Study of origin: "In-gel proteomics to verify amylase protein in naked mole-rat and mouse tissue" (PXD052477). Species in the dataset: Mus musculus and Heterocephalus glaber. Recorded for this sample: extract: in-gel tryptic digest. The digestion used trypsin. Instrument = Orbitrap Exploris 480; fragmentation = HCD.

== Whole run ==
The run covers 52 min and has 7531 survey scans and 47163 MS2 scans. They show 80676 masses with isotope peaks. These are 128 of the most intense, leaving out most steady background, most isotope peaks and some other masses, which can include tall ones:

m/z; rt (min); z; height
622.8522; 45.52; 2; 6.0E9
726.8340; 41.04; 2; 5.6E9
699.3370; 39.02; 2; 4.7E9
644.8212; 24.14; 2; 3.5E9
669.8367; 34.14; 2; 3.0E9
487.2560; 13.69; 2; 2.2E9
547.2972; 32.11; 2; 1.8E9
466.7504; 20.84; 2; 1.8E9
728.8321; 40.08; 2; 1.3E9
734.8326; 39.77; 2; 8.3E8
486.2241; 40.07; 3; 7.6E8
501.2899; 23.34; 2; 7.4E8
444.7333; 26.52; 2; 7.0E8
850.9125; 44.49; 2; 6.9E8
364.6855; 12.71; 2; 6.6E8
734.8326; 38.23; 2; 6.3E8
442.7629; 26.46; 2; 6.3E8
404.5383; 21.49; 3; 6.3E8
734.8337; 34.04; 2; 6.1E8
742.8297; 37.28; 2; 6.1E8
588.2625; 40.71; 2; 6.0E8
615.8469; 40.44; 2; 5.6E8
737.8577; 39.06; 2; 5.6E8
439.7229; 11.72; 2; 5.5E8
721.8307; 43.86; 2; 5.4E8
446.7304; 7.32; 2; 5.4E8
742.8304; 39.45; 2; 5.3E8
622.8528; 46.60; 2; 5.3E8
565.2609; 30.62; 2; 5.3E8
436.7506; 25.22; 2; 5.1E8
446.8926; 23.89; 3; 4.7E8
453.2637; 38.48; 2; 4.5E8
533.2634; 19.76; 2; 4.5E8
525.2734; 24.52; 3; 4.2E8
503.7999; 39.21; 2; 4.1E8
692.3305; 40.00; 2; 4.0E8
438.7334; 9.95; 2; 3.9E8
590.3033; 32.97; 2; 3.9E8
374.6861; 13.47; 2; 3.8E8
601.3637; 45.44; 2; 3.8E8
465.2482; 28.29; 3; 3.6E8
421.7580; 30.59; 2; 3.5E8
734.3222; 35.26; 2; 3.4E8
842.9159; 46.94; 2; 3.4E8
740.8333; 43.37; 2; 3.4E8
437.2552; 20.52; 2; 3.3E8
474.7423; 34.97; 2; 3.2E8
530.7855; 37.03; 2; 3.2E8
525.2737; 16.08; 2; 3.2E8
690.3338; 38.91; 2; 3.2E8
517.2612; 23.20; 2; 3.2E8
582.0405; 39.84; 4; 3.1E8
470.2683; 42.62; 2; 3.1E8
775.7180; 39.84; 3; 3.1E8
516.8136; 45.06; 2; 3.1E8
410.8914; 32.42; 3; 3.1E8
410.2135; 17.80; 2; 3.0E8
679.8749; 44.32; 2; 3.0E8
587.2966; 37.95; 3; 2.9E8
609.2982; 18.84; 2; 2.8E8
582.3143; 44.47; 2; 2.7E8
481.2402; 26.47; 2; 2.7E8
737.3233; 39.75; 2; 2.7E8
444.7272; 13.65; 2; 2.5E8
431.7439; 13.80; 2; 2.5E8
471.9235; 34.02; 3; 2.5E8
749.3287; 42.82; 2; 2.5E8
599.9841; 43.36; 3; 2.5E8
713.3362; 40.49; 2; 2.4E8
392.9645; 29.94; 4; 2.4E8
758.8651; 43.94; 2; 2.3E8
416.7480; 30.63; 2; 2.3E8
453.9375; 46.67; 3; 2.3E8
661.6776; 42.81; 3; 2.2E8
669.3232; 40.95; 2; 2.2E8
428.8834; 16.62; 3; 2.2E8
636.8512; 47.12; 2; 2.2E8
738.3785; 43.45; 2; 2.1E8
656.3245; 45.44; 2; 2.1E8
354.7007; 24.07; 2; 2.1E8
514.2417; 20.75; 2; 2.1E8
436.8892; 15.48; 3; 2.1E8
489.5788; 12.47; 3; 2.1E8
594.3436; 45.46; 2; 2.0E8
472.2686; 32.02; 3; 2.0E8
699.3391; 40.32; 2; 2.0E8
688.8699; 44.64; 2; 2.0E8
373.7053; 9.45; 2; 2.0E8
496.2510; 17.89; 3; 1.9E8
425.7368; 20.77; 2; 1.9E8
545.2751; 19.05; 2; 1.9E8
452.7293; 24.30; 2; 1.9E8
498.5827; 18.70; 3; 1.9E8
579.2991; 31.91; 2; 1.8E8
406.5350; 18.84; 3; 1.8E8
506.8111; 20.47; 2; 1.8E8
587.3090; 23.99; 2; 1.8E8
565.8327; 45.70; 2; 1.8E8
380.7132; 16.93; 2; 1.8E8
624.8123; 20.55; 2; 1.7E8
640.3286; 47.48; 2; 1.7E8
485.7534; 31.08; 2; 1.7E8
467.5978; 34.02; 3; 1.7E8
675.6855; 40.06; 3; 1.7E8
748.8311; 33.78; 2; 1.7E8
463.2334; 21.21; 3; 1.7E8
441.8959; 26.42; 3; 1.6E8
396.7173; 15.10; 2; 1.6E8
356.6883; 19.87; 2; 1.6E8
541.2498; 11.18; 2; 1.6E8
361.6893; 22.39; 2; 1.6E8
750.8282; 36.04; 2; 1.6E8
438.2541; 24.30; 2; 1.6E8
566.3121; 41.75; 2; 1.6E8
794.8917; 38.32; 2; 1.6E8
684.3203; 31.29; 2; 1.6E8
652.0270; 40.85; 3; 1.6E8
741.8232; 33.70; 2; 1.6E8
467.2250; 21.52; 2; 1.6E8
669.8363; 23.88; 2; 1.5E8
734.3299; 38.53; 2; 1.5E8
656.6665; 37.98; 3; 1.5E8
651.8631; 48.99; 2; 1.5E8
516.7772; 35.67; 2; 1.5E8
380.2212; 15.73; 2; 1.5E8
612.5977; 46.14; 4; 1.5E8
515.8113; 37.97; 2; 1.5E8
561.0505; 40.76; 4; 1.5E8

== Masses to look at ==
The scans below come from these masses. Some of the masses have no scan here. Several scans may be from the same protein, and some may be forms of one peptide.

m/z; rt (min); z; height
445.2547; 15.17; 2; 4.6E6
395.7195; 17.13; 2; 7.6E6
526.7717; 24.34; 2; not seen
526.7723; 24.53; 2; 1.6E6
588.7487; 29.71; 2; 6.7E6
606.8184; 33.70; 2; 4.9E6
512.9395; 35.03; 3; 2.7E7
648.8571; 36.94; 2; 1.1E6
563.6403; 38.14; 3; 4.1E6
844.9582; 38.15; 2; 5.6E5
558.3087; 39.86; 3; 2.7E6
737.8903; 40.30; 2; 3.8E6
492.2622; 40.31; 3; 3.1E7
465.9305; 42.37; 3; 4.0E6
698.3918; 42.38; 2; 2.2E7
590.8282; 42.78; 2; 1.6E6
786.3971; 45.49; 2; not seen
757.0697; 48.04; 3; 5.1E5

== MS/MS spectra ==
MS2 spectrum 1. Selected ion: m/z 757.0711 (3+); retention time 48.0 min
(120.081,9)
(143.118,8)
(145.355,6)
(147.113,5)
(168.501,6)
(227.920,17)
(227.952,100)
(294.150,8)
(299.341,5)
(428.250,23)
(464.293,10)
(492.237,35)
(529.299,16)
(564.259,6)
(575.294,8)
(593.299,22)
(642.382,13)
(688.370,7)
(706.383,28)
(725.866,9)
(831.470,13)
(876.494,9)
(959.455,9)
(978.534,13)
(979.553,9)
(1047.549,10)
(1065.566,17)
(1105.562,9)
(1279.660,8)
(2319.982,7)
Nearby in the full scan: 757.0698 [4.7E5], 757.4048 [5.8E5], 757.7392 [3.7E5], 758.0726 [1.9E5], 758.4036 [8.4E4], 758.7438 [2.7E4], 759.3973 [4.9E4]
Likeliest peptide: GIALHPELFSVDNGLLTPTM(+15.99)K (99%)
Protein: Long-chain-fatty-acid--CoA ligase (ACSL1, A0A0P6J4Q9, Heterocephalus glaber)
Annotation:
ion	m/z
y6	706.383
y4-64	428.250
y5	593.299
b10	1065.566
y5-64	529.299
y6-64	642.382
b9	978.534
b8	831.470
b10-18	1047.549
b14^2+	725.866
imm F	120.081
y8	876.494
y10	1105.562
a2	143.118
y2	294.150
b12	1279.660
y5-18	575.294
y6-18	688.370
y1	147.113

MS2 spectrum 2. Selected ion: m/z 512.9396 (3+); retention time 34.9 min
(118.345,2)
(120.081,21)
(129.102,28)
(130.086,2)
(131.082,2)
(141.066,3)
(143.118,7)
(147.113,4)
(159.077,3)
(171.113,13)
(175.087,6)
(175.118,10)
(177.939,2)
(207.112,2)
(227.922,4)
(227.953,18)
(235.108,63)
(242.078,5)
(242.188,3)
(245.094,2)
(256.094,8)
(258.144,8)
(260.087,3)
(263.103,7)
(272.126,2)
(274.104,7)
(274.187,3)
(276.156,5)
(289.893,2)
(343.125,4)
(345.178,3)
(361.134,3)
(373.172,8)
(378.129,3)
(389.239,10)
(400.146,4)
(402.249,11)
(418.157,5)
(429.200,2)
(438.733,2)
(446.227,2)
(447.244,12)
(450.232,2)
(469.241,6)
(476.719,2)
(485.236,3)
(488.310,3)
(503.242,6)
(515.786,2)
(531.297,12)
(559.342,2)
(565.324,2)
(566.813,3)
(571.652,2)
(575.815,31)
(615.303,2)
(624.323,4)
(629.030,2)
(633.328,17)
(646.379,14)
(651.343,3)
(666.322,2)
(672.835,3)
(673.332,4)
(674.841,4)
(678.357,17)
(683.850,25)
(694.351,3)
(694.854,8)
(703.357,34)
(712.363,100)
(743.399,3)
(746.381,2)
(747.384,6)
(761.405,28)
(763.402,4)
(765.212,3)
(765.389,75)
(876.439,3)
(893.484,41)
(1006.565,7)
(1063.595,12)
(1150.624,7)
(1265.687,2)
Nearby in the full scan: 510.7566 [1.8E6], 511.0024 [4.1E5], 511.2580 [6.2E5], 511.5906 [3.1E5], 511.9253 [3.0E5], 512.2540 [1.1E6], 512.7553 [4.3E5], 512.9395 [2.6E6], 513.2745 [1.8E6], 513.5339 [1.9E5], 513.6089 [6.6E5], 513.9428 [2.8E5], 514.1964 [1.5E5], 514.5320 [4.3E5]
Likeliest peptide: IGTDSGLKSFEQVR (99%)
Protein: Long-chain-fatty-acid--CoA ligase (ACSL1, A0A0P6J4Q9, Heterocephalus glaber)
Annotation:
ion	m/z
y13^2+	712.363
y6	765.389
internal SF	235.108
y7	893.484
y13-18^2+	703.357
y10^2+	575.815
y12^2+	683.850
imm F	120.081
y11^2+	633.328
y5	678.357
b2	171.113
y7^2+	447.244
y9	1063.595
y3	402.249
y1	175.118
internal SGL	258.144
internal GTD-18	256.094
internal DSGL	373.172
a2	143.118
internal GTD	274.104
y8	1006.565
y10	1150.624
y6-18	747.384
internal DSG-18	242.078
b13-17^2+	673.332
y11-18^2+	624.323
y12-18^2+	674.841
internal GTDS	361.134
y10-18^2+	566.813
internal GT	159.077
internal DSG	260.087
internal GT-18	141.066
internal LK	242.188
y2	274.187
y7-17^2+	438.733
internal SF-28	207.112
internal GT-28	131.082

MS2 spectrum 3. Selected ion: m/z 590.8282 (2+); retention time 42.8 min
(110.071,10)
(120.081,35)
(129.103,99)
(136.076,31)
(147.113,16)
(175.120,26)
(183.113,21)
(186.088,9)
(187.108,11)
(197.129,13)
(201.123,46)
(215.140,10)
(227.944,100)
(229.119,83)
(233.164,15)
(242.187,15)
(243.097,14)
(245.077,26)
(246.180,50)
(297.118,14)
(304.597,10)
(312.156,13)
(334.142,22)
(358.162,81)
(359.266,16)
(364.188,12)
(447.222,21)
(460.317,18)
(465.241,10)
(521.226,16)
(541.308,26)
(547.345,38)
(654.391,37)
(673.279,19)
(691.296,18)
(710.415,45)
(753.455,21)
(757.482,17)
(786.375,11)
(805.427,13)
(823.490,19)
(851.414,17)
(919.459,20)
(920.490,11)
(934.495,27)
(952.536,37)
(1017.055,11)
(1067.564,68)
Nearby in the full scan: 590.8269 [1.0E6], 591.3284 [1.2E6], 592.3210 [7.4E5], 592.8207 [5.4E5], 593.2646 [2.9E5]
Likeliest peptide: IDELYSTIKV (99%)
Protein: Long-chain-fatty-acid--CoA ligase (ACSL1, A0A0P6J4Q9, Heterocephalus glaber)
Annotation:
ion	m/z
b2	229.119
b3	358.162
y9	1067.564
y2	246.180
a2	201.123
y6	710.415
y5	547.345
y8	952.536
imm Y	136.076
internal DE	245.077
y7	823.490
y4	460.317
y3	359.266
internal DELY	521.226
internal IK	242.187
internal TI-18	197.129
internal LYS	364.188
internal TI	215.140

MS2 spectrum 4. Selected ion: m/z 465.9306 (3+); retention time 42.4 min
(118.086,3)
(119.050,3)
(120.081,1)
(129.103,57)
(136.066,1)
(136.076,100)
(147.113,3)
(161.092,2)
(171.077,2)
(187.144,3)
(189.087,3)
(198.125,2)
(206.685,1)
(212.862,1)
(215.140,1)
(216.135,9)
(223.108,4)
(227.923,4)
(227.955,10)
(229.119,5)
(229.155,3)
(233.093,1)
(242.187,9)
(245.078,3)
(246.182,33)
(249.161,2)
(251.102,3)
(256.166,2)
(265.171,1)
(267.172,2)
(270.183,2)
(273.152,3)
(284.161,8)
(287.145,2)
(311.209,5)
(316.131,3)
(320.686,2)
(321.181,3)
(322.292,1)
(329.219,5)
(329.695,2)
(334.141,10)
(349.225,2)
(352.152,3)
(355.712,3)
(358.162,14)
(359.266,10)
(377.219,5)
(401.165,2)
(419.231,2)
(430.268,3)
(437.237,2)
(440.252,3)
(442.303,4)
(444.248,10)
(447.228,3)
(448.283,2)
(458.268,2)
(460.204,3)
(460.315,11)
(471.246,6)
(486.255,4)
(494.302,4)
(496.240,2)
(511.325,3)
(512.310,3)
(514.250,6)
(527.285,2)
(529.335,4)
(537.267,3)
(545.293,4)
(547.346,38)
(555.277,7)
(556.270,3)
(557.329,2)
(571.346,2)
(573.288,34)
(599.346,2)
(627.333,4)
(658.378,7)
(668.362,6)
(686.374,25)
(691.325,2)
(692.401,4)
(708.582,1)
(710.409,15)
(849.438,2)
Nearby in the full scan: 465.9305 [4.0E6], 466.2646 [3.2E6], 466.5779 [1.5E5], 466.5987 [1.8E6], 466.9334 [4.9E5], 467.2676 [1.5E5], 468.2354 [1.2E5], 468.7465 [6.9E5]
Relative to scan 3, the neutral mass is about 215.13 Da heavier. Shared peaks include scan 3's y2, y3, y4, y5 and y6. Shifted by that mass: that scan's b2 to 444.248 (b4 here), b3 to 573.288 (b5 here).
Likeliest peptide: SKIDELYSTIKV (99%)
Protein: Long-chain-fatty-acid--CoA ligase (ACSL1, A0A0P6J4Q9, Heterocephalus glaber)
Annotation:
ion	m/z
imm Y	136.076
y5	547.346
b5	573.288
y2	246.182
b6	686.374
y6	710.409
internal IDE	358.162
y4	460.315
b4	444.248
internal YST-18	334.141
y3	359.266
internal KI	242.187
b2	216.135
b5-18	555.277
a6	658.378
b6-18	668.362
internal IDEL	471.246
b3-18	311.209
b3	329.219
internal ID	229.119
y5-18	529.335
y6-18	692.401
internal YS-28	223.108
internal KIDE	486.255
y4-18	442.303
a5	545.293
y1	118.086
y2-17	229.155
internal TI-28	187.144
internal ST	189.087
internal DE	245.078
y6^2+	355.712
internal YST	352.152
internal STIK	430.268
internal YS	251.102
b7	849.438
b2-18	198.125
b5^2+	287.145
internal ST-28	161.092
internal ST-18	171.077
y5-18^2+	265.171
internal YS-18	233.093
internal TI	215.140

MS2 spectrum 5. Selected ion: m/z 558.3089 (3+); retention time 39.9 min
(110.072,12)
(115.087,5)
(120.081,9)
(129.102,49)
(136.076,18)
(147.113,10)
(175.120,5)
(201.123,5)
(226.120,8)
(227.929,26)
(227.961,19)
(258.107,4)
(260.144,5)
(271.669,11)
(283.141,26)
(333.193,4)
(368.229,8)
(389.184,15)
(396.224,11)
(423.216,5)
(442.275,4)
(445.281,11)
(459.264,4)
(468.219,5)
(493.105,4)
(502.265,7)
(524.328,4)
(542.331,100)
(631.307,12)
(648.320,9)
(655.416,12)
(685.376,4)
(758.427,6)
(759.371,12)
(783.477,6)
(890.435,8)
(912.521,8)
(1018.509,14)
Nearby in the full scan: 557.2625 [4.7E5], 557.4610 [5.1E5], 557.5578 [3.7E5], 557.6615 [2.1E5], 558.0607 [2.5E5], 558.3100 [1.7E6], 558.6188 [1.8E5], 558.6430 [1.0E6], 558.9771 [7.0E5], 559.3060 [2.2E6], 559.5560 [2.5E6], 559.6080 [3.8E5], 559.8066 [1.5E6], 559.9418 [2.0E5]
Likeliest peptide: MKPQYLEQLPGQLK (99%)
Protein: Glutathione S-transferase (Gstm3, A0AAX6PL45, Heterocephalus glaber)
Annotation:
ion	m/z
y5	542.331
y1-18	129.102
internal PGQ	283.141
imm Y	136.076
internal PQY	389.184
b8	1018.509
internal PQYLEQ	759.371
internal PQYLE	631.307
y6	655.416
internal QLPG	396.224
y4	445.281
y5^2+	271.669
y1	147.113
b5	648.320
internal PQ	226.120
y8	912.521
b7	890.435
internal PQYL	502.265
y7	783.477
b2	260.144

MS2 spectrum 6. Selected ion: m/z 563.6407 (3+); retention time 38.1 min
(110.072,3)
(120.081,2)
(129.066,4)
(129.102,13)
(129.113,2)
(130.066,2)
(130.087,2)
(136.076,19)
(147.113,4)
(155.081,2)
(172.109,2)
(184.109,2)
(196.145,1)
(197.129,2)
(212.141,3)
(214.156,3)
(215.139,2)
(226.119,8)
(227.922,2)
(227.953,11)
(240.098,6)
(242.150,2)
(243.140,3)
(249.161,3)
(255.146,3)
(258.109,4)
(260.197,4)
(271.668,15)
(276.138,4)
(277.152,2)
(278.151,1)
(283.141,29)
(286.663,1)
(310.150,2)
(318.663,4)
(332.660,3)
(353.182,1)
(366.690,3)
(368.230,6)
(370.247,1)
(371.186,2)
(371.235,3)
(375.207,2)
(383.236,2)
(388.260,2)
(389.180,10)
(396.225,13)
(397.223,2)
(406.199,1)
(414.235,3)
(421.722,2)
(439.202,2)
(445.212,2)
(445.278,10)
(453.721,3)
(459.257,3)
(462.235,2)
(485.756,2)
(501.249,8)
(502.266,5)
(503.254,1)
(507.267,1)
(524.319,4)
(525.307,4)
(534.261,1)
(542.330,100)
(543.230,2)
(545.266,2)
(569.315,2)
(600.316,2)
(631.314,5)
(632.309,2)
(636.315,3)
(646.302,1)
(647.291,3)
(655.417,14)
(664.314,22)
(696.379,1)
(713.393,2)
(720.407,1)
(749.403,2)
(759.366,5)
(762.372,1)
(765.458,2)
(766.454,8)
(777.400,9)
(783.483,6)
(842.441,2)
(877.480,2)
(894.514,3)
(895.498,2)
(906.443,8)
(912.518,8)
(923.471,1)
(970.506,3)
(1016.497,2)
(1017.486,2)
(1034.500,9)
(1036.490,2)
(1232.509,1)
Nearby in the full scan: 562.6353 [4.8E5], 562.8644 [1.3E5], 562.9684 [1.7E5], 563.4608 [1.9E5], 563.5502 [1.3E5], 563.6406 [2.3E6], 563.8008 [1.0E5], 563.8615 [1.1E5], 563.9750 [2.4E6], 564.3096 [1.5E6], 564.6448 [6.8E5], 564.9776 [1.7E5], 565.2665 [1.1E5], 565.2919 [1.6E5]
Against scan 5, the neutral mass is about 16.00 Da heavier. Shared peaks include scan 5's y1, y4, y5, y5^2+, y6, y7 and y8. Moved by the same mass: scan 5's b2 to 276.138, b5 to 664.314, b7 to 906.443, b8 to 1034.500.
Likeliest peptide: M(+15.99)KPQYLEQLPGQLK (99%)
Protein: Glutathione S-transferase (Gstm3, A0AAX6PL45, Heterocephalus glaber)
Annotation:
ion	m/z
y5	542.330
internal PGQ	283.141
b5	664.314
imm Y	136.076
y5^2+	271.668
y6	655.417
y1-18	129.102
internal QLPG	396.225
internal PQY	389.180
y4	445.278
b6	777.400
b8	1034.500
y8	912.518
b4	501.249
internal PQ	226.119
y7-17	766.454
b7	906.443
internal EQ-18	240.098
y7	783.483
internal PQYL	502.266
internal PQYLEQ	759.366
internal PQYLE	631.314
y1	147.113
b2	276.138
y5-17	525.307
y2	260.197
internal EQ	258.109
b5-17	647.291
b7^2+	453.721
a5	636.315
y3-17	371.235
b8-64	970.506
internal QL-28	214.156
b5^2+	332.660
b2-64	212.141
y8-18	894.514
y3	388.260
y8-17	895.498
y1-17	130.087
b5-64	600.316
a6	749.403
b7-64	842.441
internal PG	155.081
b7-17^2+	445.212
internal QL	242.150
b8-18	1016.497
b5-18	646.302
y3-18	370.247
internal YLE	406.199

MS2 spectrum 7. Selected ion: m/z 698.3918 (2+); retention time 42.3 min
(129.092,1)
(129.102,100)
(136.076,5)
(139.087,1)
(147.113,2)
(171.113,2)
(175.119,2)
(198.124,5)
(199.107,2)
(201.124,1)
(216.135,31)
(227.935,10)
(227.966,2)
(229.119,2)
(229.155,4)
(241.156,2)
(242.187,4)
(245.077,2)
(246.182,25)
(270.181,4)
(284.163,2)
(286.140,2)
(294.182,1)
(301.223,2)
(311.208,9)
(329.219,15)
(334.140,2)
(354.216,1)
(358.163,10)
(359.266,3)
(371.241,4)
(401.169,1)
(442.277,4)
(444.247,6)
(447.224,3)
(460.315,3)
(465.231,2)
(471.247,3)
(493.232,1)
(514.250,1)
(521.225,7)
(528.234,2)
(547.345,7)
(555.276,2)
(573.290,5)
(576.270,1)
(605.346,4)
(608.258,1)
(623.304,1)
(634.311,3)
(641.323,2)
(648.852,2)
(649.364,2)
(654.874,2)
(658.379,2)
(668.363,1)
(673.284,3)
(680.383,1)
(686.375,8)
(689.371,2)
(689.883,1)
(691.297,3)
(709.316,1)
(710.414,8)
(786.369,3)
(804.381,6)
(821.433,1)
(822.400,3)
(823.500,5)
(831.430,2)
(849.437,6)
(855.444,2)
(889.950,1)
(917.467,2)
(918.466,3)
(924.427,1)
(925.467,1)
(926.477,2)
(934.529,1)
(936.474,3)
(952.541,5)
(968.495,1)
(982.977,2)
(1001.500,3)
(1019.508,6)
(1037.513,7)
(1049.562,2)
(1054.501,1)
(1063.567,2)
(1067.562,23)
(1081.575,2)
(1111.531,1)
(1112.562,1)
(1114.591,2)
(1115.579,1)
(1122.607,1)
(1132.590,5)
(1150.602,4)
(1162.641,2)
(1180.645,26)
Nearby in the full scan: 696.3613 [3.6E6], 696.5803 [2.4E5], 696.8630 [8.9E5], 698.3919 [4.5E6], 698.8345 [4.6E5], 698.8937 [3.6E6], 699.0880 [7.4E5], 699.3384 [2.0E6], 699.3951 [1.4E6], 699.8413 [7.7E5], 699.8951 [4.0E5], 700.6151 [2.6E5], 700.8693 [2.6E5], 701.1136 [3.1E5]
The same neutral mass as scan 4, at another charge and at about the same time. Recurring here: that scan's b5, b6, b7, y2, y3, y4, y5 and y6.
Likeliest peptide: SKIDELYSTIKV (99%)
Protein: Long-chain-fatty-acid--CoA ligase (ACSL1, A0A0P6J4Q9, Heterocephalus glaber)
Annotation:
ion	m/z
b2	216.135
y10	1180.645
y2	246.182
y9	1067.562
b3	329.219
internal IDE	358.163
b3-18	311.208
b6	686.375
y6	710.414
internal DELY	521.225
b9	1037.513
y5	547.345
b9-18	1019.508
b4	444.247
b7	849.437
y8	952.541
b10-18	1132.590
imm Y	136.076
y7	823.500
b5	573.290
b2-18	198.124
y2-17	229.155
internal KI	242.187
b10	1150.602
internal IDEL	471.247
y4	460.315
y3	359.266
b8	936.474
b8-18	918.466
b7-18	831.430
a6	658.379
internal ID	229.119
y11^2+	654.874
internal DE	245.077
b2-17	199.107
y9-18	1049.562
a3	301.223
b5-18	555.276
y10-18	1162.641
b6-18	668.363
a10	1122.607
parent-17^2+	689.883
internal ELYS	493.232
y8-18	934.529
internal ID-28	201.124

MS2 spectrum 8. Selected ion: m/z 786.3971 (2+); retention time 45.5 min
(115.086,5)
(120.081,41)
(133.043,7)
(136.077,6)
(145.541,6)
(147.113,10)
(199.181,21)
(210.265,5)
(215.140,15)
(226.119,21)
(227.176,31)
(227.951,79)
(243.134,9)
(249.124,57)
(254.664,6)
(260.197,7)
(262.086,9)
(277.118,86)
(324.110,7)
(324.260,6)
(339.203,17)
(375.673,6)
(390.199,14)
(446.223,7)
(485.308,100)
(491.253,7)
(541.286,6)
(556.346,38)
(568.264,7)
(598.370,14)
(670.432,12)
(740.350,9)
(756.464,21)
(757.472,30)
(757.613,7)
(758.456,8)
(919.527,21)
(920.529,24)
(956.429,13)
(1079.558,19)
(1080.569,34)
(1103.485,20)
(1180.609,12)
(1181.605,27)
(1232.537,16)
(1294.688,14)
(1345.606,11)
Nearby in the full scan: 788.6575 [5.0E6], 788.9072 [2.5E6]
Likeliest peptide: LLLEFTDTAYEEK (99%)
Protein: Glutathione S-transferase (Gstm3, A0AAX6PL45, Heterocephalus glaber)
Annotation:
ion	m/z
imm F	120.081
b2	227.176
a2	199.181
y9	1103.485
y10	1232.537
b5-18	598.370
y8	956.429
y11	1345.606
y1	147.113
y6	740.350
y4	568.264
imm Y	136.077
Likely also present: FELTC(+57.02)YSLAPQIK (2+, m/z 785.40): y2 260.197, b2 277.118, y4 485.308, b4 491.253, y5 556.346, y7 756.464, y8 919.527, y9 1079.558, y10 1180.609

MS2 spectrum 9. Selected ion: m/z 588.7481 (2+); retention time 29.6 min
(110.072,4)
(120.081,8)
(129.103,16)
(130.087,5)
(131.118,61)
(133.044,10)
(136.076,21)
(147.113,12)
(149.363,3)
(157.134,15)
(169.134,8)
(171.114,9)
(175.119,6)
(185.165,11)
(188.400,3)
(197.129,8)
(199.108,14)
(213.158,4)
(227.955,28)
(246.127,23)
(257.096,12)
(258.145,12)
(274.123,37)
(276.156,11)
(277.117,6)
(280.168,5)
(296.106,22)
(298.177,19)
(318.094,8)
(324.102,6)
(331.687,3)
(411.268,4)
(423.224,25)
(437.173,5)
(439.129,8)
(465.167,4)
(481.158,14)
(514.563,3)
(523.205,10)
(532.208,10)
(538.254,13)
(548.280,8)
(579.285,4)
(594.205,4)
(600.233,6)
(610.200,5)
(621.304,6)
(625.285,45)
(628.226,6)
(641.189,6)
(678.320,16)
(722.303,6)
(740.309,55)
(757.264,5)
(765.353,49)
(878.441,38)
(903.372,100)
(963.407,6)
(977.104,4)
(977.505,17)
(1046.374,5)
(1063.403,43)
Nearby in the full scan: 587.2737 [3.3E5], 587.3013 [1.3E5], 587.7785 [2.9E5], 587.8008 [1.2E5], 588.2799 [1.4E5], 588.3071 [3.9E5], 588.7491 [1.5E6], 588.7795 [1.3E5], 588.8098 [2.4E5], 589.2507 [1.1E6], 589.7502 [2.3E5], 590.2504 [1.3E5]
Likeliest peptide: LC(+57.02)YDSDFEK (99%)
Protein: Glutathione S-transferase (Gstm3, A0AAX6PL45, Heterocephalus glaber)
Annotation:
ion	m/z
y7	903.372
y6	740.309
y5	625.285
y8	1063.403
b2	274.123
y3	423.224
a2	246.127
internal C(+57.02)Y-28	296.106
imm Y	136.076
y1-18	129.103
internal YDSD	481.158
y4	538.254
y2-18	258.145
y1	147.113
y2	276.156
y8^2+	532.208
imm C(cam)	133.044
y8-18^2+	523.205
internal DSD	318.094
internal C(+57.02)YD	439.129
imm F	120.081
internal C(+57.02)Y	324.102
y6-18	722.303
internal FE	277.117
y8-17	1046.374
y1-17	130.087

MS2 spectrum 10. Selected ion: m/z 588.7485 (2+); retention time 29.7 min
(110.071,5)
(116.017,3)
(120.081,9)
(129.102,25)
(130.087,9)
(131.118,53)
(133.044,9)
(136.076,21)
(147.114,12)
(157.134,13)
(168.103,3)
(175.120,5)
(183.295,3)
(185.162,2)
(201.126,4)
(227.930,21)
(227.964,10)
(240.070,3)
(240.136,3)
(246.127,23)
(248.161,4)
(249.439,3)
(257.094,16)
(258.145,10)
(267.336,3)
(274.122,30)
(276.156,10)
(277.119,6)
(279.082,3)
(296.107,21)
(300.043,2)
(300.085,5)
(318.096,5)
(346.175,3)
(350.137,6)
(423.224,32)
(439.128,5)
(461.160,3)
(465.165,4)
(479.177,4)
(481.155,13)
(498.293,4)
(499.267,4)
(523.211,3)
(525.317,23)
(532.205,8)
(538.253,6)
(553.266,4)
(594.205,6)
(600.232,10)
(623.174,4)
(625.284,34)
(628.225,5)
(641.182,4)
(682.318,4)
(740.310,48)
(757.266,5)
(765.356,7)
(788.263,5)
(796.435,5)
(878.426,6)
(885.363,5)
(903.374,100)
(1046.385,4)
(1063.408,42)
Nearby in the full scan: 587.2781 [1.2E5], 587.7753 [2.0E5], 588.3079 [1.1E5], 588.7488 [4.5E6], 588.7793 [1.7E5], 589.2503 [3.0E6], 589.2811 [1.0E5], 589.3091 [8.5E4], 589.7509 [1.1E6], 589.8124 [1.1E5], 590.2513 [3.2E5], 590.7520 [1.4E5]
The same precursor as scan 9 and at about the same time. The peaks in common include that scan's y2, y3, y4, y5, y6, y7, y8 and y8^2+.
Likeliest peptide: LC(+57.02)YDSDFEK (99%)
Protein: Glutathione S-transferase (Gstm3, A0AAX6PL45, Heterocephalus glaber)
Annotation:
ion	m/z
y7	903.374
y6	740.310
y8	1063.408
y5	625.284
y3	423.224
b2	274.122
y1-18	129.102
a2	246.127
imm Y	136.076
internal YDSD	481.155
y1	147.114
y2	276.156
y2-18	258.145
imm F	120.081
y1-17	130.087
imm C(cam)	133.044
y8^2+	532.205
y4	538.253
internal FE	277.119
internal SDF	350.137
internal C(+57.02)YD	439.128
internal DSD-18	300.085
internal DSD	318.096
y7-18	885.363
internal DSDF	465.165
y8-17	1046.385
internal SDFE	479.177

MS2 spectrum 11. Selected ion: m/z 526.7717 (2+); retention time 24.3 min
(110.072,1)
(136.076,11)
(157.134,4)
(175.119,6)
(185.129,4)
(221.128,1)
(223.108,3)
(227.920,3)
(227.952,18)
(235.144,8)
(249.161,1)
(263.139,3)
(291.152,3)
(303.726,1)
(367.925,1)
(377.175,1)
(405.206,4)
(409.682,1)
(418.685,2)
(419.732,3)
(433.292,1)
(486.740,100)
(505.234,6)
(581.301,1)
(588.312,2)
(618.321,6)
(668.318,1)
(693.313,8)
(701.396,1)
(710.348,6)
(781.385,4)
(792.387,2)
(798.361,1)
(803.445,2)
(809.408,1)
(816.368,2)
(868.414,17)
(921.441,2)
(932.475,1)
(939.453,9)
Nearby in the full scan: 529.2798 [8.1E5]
Likeliest peptide: IASYLQSDR (99%)
Protein: Glutathione S-transferase (Gstm3, A0AAX6PL45, Heterocephalus glaber)
Annotation:
ion	m/z
y7	868.414
imm Y	136.076
y8	939.453
y1	175.119
y5	618.321
y4	505.234
b2	185.129
y6	781.385
a2	157.134
y8-18	921.441
y3	377.175

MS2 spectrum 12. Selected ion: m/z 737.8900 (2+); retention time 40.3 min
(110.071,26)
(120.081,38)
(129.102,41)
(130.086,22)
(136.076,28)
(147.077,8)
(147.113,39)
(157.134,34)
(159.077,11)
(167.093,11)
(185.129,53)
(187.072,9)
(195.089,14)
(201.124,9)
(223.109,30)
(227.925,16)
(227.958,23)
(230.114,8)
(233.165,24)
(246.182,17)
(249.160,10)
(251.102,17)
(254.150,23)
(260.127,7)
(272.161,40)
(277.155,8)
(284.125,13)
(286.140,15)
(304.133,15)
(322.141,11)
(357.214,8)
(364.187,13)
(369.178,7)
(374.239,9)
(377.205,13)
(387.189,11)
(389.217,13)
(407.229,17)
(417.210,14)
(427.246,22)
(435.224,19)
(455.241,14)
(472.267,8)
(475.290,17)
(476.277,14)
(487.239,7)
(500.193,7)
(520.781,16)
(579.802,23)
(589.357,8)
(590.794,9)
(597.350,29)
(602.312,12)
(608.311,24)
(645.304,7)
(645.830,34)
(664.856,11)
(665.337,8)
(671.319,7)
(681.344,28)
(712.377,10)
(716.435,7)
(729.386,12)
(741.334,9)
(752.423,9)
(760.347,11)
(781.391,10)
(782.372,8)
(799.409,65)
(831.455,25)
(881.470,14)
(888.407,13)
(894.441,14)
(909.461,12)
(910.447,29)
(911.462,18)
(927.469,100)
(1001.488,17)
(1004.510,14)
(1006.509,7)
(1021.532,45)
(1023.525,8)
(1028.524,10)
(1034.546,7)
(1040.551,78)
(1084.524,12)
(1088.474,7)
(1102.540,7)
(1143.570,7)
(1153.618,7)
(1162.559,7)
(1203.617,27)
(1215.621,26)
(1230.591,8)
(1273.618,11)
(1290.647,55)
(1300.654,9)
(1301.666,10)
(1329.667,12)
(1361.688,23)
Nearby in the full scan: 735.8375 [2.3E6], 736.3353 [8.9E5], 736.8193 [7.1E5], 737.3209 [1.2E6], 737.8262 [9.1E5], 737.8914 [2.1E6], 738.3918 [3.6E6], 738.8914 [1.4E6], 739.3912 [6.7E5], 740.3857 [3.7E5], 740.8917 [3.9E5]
Against scan 11, the neutral mass is about 422.24 Da heavier. The peaks in common include that scan's b2. Moved by the same mass: that scan's y1 to 597.350 (y4 here), y3 to 799.409 (y6 here), y4 to 927.469 (y7 here), y5 to 1040.551 (y8 here), y6 to 1203.617 (y9 here).
Likeliest peptide: IASYLQSDRFFK (99%)
Protein: Glutathione S-transferase (Gstm3, A0AAX6PL45, Heterocephalus glaber)
Annotation:
ion	m/z
y7	927.469
y8	1040.551
y6	799.409
y10	1290.647
b2	185.129
y1-18	129.102
b3	272.161
y1	147.113
imm F	120.081
a2	157.134
y10^2+	645.830
internal SY-28	223.109
y7-17	910.447
y4	597.350
y11^2+	681.344
imm Y	136.076
y9	1203.617
y11	1361.688
b3-18	254.150
y1-17	130.086
b4	435.224
internal SY	251.102
a4	407.229
y8^2+	520.781
b4-18	417.210
internal SYL	364.187
y9^2+	602.312
y7-18	909.461
internal AS	159.077
internal ASY	322.141
y10-17	1273.618
y5	712.377
y8-17	1023.525
y2-17	277.155

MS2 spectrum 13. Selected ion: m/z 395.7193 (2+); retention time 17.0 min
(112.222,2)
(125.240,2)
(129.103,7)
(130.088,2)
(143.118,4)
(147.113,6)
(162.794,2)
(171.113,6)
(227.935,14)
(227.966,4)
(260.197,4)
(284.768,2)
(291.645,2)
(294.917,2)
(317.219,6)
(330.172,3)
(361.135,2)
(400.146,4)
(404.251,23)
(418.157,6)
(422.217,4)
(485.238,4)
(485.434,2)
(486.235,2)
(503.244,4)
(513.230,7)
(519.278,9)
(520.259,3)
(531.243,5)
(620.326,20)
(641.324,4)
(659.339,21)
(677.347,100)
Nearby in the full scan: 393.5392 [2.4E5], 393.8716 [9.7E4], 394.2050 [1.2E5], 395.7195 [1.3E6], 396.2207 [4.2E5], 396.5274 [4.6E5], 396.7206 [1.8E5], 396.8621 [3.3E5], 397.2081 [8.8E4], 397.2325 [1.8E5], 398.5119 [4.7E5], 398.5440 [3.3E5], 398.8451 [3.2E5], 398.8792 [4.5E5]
Relative to scan 2, this peptide measures about 746.37 Da lighter. The peaks in common include scan 2's b2. Moved by the same mass: that scan's y7 to 147.113 (y1 here), y8 to 260.197 (y2 here), y9 to 317.219 (y3 here), y10 to 404.251 (y4 here).
Likeliest peptide: IGTDSGLK (99%)
Protein: Long-chain-fatty-acid--CoA ligase (ACSL1, A0A0P6J4Q9, Heterocephalus glaber)
Annotation:
ion	m/z
y7	677.347
y4	404.251
y7-18	659.339
y6	620.326
y5	519.278
b6-18	513.230
y1-18	129.103
b2	171.113
y1	147.113
y3	317.219
b6	531.243
a2	143.118
y2	260.197
a6	503.244
y7-18^2+	330.172
y1-17	130.088
internal GTDS	361.135

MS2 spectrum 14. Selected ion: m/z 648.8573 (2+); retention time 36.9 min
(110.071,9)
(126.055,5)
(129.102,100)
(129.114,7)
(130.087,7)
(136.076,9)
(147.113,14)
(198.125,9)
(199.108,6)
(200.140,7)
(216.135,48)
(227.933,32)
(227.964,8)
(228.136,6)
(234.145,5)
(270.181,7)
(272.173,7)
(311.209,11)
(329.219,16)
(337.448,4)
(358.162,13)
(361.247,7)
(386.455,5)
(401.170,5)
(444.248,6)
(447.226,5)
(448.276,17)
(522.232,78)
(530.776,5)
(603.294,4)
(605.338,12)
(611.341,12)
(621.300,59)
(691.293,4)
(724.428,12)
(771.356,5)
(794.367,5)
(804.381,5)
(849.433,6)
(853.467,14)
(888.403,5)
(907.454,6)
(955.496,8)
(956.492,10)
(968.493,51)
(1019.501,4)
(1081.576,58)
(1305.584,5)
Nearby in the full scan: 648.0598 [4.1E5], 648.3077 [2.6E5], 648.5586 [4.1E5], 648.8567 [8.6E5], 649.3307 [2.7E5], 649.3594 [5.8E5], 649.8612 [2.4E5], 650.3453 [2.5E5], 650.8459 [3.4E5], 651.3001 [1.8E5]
Relative to scan 7, the neutral mass is about 99.07 Da lighter. Shared peaks include scan 7's b2, b3, b4 and b7. Shifted by that mass: that scan's y2 to 147.113 (y1 here), y4 to 361.247 (y3 here), y5 to 448.276 (y4 here), y6 to 611.341 (y5 here), y7 to 724.428 (y6 here).
Likeliest peptide: SKIDELYSTIK (99%)
Protein: Long-chain-fatty-acid--CoA ligase (ACSL1, A0A0P6J4Q9, Heterocephalus glaber)
Annotation:
ion	m/z
y1-18	129.102
y9	1081.576
y8	968.493
b2	216.135
y4	448.276
b3	329.219
y7	853.467
y1	147.113
internal IDE	358.162
y5	611.341
y10^2+	605.338
y6	724.428
b3-18	311.209
imm Y	136.076
b2-18	198.125
y3	361.247
y1-17	130.087
b4	444.248
b2-17	199.108
b7	849.433
b9-18	1019.501

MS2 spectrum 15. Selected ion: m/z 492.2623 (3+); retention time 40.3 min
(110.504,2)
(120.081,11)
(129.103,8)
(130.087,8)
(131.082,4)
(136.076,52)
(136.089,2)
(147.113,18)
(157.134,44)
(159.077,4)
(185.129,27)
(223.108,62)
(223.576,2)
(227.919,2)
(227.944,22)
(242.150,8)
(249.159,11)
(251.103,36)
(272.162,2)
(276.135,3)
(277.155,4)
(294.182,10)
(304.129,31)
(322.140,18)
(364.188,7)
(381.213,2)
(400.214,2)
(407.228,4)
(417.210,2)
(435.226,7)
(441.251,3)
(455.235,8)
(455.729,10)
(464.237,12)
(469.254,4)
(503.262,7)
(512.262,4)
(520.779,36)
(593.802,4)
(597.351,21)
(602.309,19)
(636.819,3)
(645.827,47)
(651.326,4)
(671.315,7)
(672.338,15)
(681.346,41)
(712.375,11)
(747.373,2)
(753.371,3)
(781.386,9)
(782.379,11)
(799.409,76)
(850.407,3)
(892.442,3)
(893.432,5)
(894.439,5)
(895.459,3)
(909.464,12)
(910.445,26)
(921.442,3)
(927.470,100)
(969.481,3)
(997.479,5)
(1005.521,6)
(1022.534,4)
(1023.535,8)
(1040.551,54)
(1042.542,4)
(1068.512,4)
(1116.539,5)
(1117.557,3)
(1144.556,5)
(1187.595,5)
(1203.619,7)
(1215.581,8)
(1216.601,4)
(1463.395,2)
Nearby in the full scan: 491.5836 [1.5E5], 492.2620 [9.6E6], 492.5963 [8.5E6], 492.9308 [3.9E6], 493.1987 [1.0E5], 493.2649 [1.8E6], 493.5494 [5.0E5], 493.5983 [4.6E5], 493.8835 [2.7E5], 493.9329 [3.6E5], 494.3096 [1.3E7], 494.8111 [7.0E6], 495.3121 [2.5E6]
Same neutral mass as scan 12, at another charge and at about the same time. Shared peaks include that scan's y6, y7, y8, y8^2+, y9, y9^2+, y10^2+ and y11^2+.
Likeliest peptide: IASYLQSDRFFK (99%)
Protein: Glutathione S-transferase (Gstm3, A0AAX6PL45, Heterocephalus glaber)
Annotation:
ion	m/z
y7	927.470
y6	799.409
internal SY-28	223.108
y8	1040.551
imm Y	136.076
y10^2+	645.827
a2	157.134
y11^2+	681.346
internal SY	251.103
y8^2+	520.779
internal ASY-18	304.129
b2	185.129
y7-17	910.445
y4	597.351
y9^2+	602.309
internal ASY	322.140
y1	147.113
y11-18^2+	672.338
y7^2+	464.237
y7-18	909.464
y5	712.375
imm F	120.081
y6-17	782.379
y7-17^2+	455.729
y2	294.182
y1-17	130.087
y1-18	129.103
internal LQ	242.150
y8-17	1023.535
y7-18^2+	455.235
y9	1203.619
internal SYL	364.188
b4	435.226
y2-17	277.155
y9-17^2+	593.802
a4	407.228
y8-17^2+	512.262
internal AS-28	131.082
internal AS	159.077
y8-18	1022.534
y3	441.251
y10-18^2+	636.819
b3	272.162
b4-18	417.210
y6^2+	400.214

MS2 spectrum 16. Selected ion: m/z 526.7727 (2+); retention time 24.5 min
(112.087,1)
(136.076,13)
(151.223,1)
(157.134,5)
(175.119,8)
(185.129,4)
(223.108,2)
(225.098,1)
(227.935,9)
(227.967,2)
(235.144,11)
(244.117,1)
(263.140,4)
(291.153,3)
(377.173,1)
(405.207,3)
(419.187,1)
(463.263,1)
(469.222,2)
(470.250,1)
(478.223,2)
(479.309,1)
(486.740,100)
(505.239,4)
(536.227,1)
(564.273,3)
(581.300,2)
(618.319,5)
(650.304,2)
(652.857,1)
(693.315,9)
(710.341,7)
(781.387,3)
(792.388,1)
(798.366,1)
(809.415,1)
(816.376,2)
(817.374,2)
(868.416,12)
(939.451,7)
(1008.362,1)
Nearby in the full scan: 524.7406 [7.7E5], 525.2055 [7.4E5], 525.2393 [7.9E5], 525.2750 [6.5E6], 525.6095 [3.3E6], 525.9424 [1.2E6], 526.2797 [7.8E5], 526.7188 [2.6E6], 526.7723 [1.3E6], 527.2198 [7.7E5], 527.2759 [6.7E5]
Same precursor as scan 11 and at about the same time. The peaks in common include scan 11's b2, y1, y3, y4, y5, y6, y7 and y8.
Likeliest peptide: IASYLQSDR (99%)
Protein: Glutathione S-transferase (Gstm3, A0AAX6PL45, Heterocephalus glaber)
Annotation:
ion	m/z
imm Y	136.076
y7	868.416
y1	175.119
y8	939.451
y5	618.319
a2	157.134
y4	505.239
b2	185.129
y6	781.387
y3	377.173
imm R-17	112.087
y4-18^2+	244.117

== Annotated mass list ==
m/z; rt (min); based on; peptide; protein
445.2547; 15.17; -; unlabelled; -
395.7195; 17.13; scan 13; IGTDSGLK; ACSL1
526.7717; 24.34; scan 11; IASYLQSDR; Gstm3
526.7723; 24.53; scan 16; IASYLQSDR; Gstm3
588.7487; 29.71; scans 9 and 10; LC(+57.02)YDSDFEK; Gstm3
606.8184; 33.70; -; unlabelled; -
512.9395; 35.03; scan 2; IGTDSGLKSFEQVR; ACSL1
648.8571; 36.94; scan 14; SKIDELYSTIK; ACSL1
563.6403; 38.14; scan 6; M(+15.99)KPQYLEQLPGQLK; Gstm3
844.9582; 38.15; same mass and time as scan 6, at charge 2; M(+15.99)KPQYLEQLPGQLK; Gstm3
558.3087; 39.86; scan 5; MKPQYLEQLPGQLK; Gstm3
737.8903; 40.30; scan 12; IASYLQSDRFFK; Gstm3
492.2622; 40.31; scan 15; IASYLQSDRFFK; Gstm3
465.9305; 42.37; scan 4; SKIDELYSTIKV; ACSL1
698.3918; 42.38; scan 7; SKIDELYSTIKV; ACSL1
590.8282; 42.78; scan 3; IDELYSTIKV; ACSL1
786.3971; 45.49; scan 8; LLLEFTDTAYEEK; Gstm3
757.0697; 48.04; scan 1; GIALHPELFSVDNGLLTPTM(+15.99)K; ACSL1

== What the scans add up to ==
- Scans 1, 2, 3, 4, 7, 13 and 14: 6 peptides of Long-chain-fatty-acid--CoA ligase (ACSL1, A0A0P6J4Q9, Heterocephalus glaber). These scans cover residues 641-675 and 687-698 of its 698 residues.
- Scans 5, 6, 8, 9, 10, 11, 12, 15 and 16: 5 peptides of Glutathione S-transferase (Gstm3, A0AAX6PL45, Heterocephalus glaber). These scans cover residues 23-35, 118-140 and 198-209 of its 225 residues.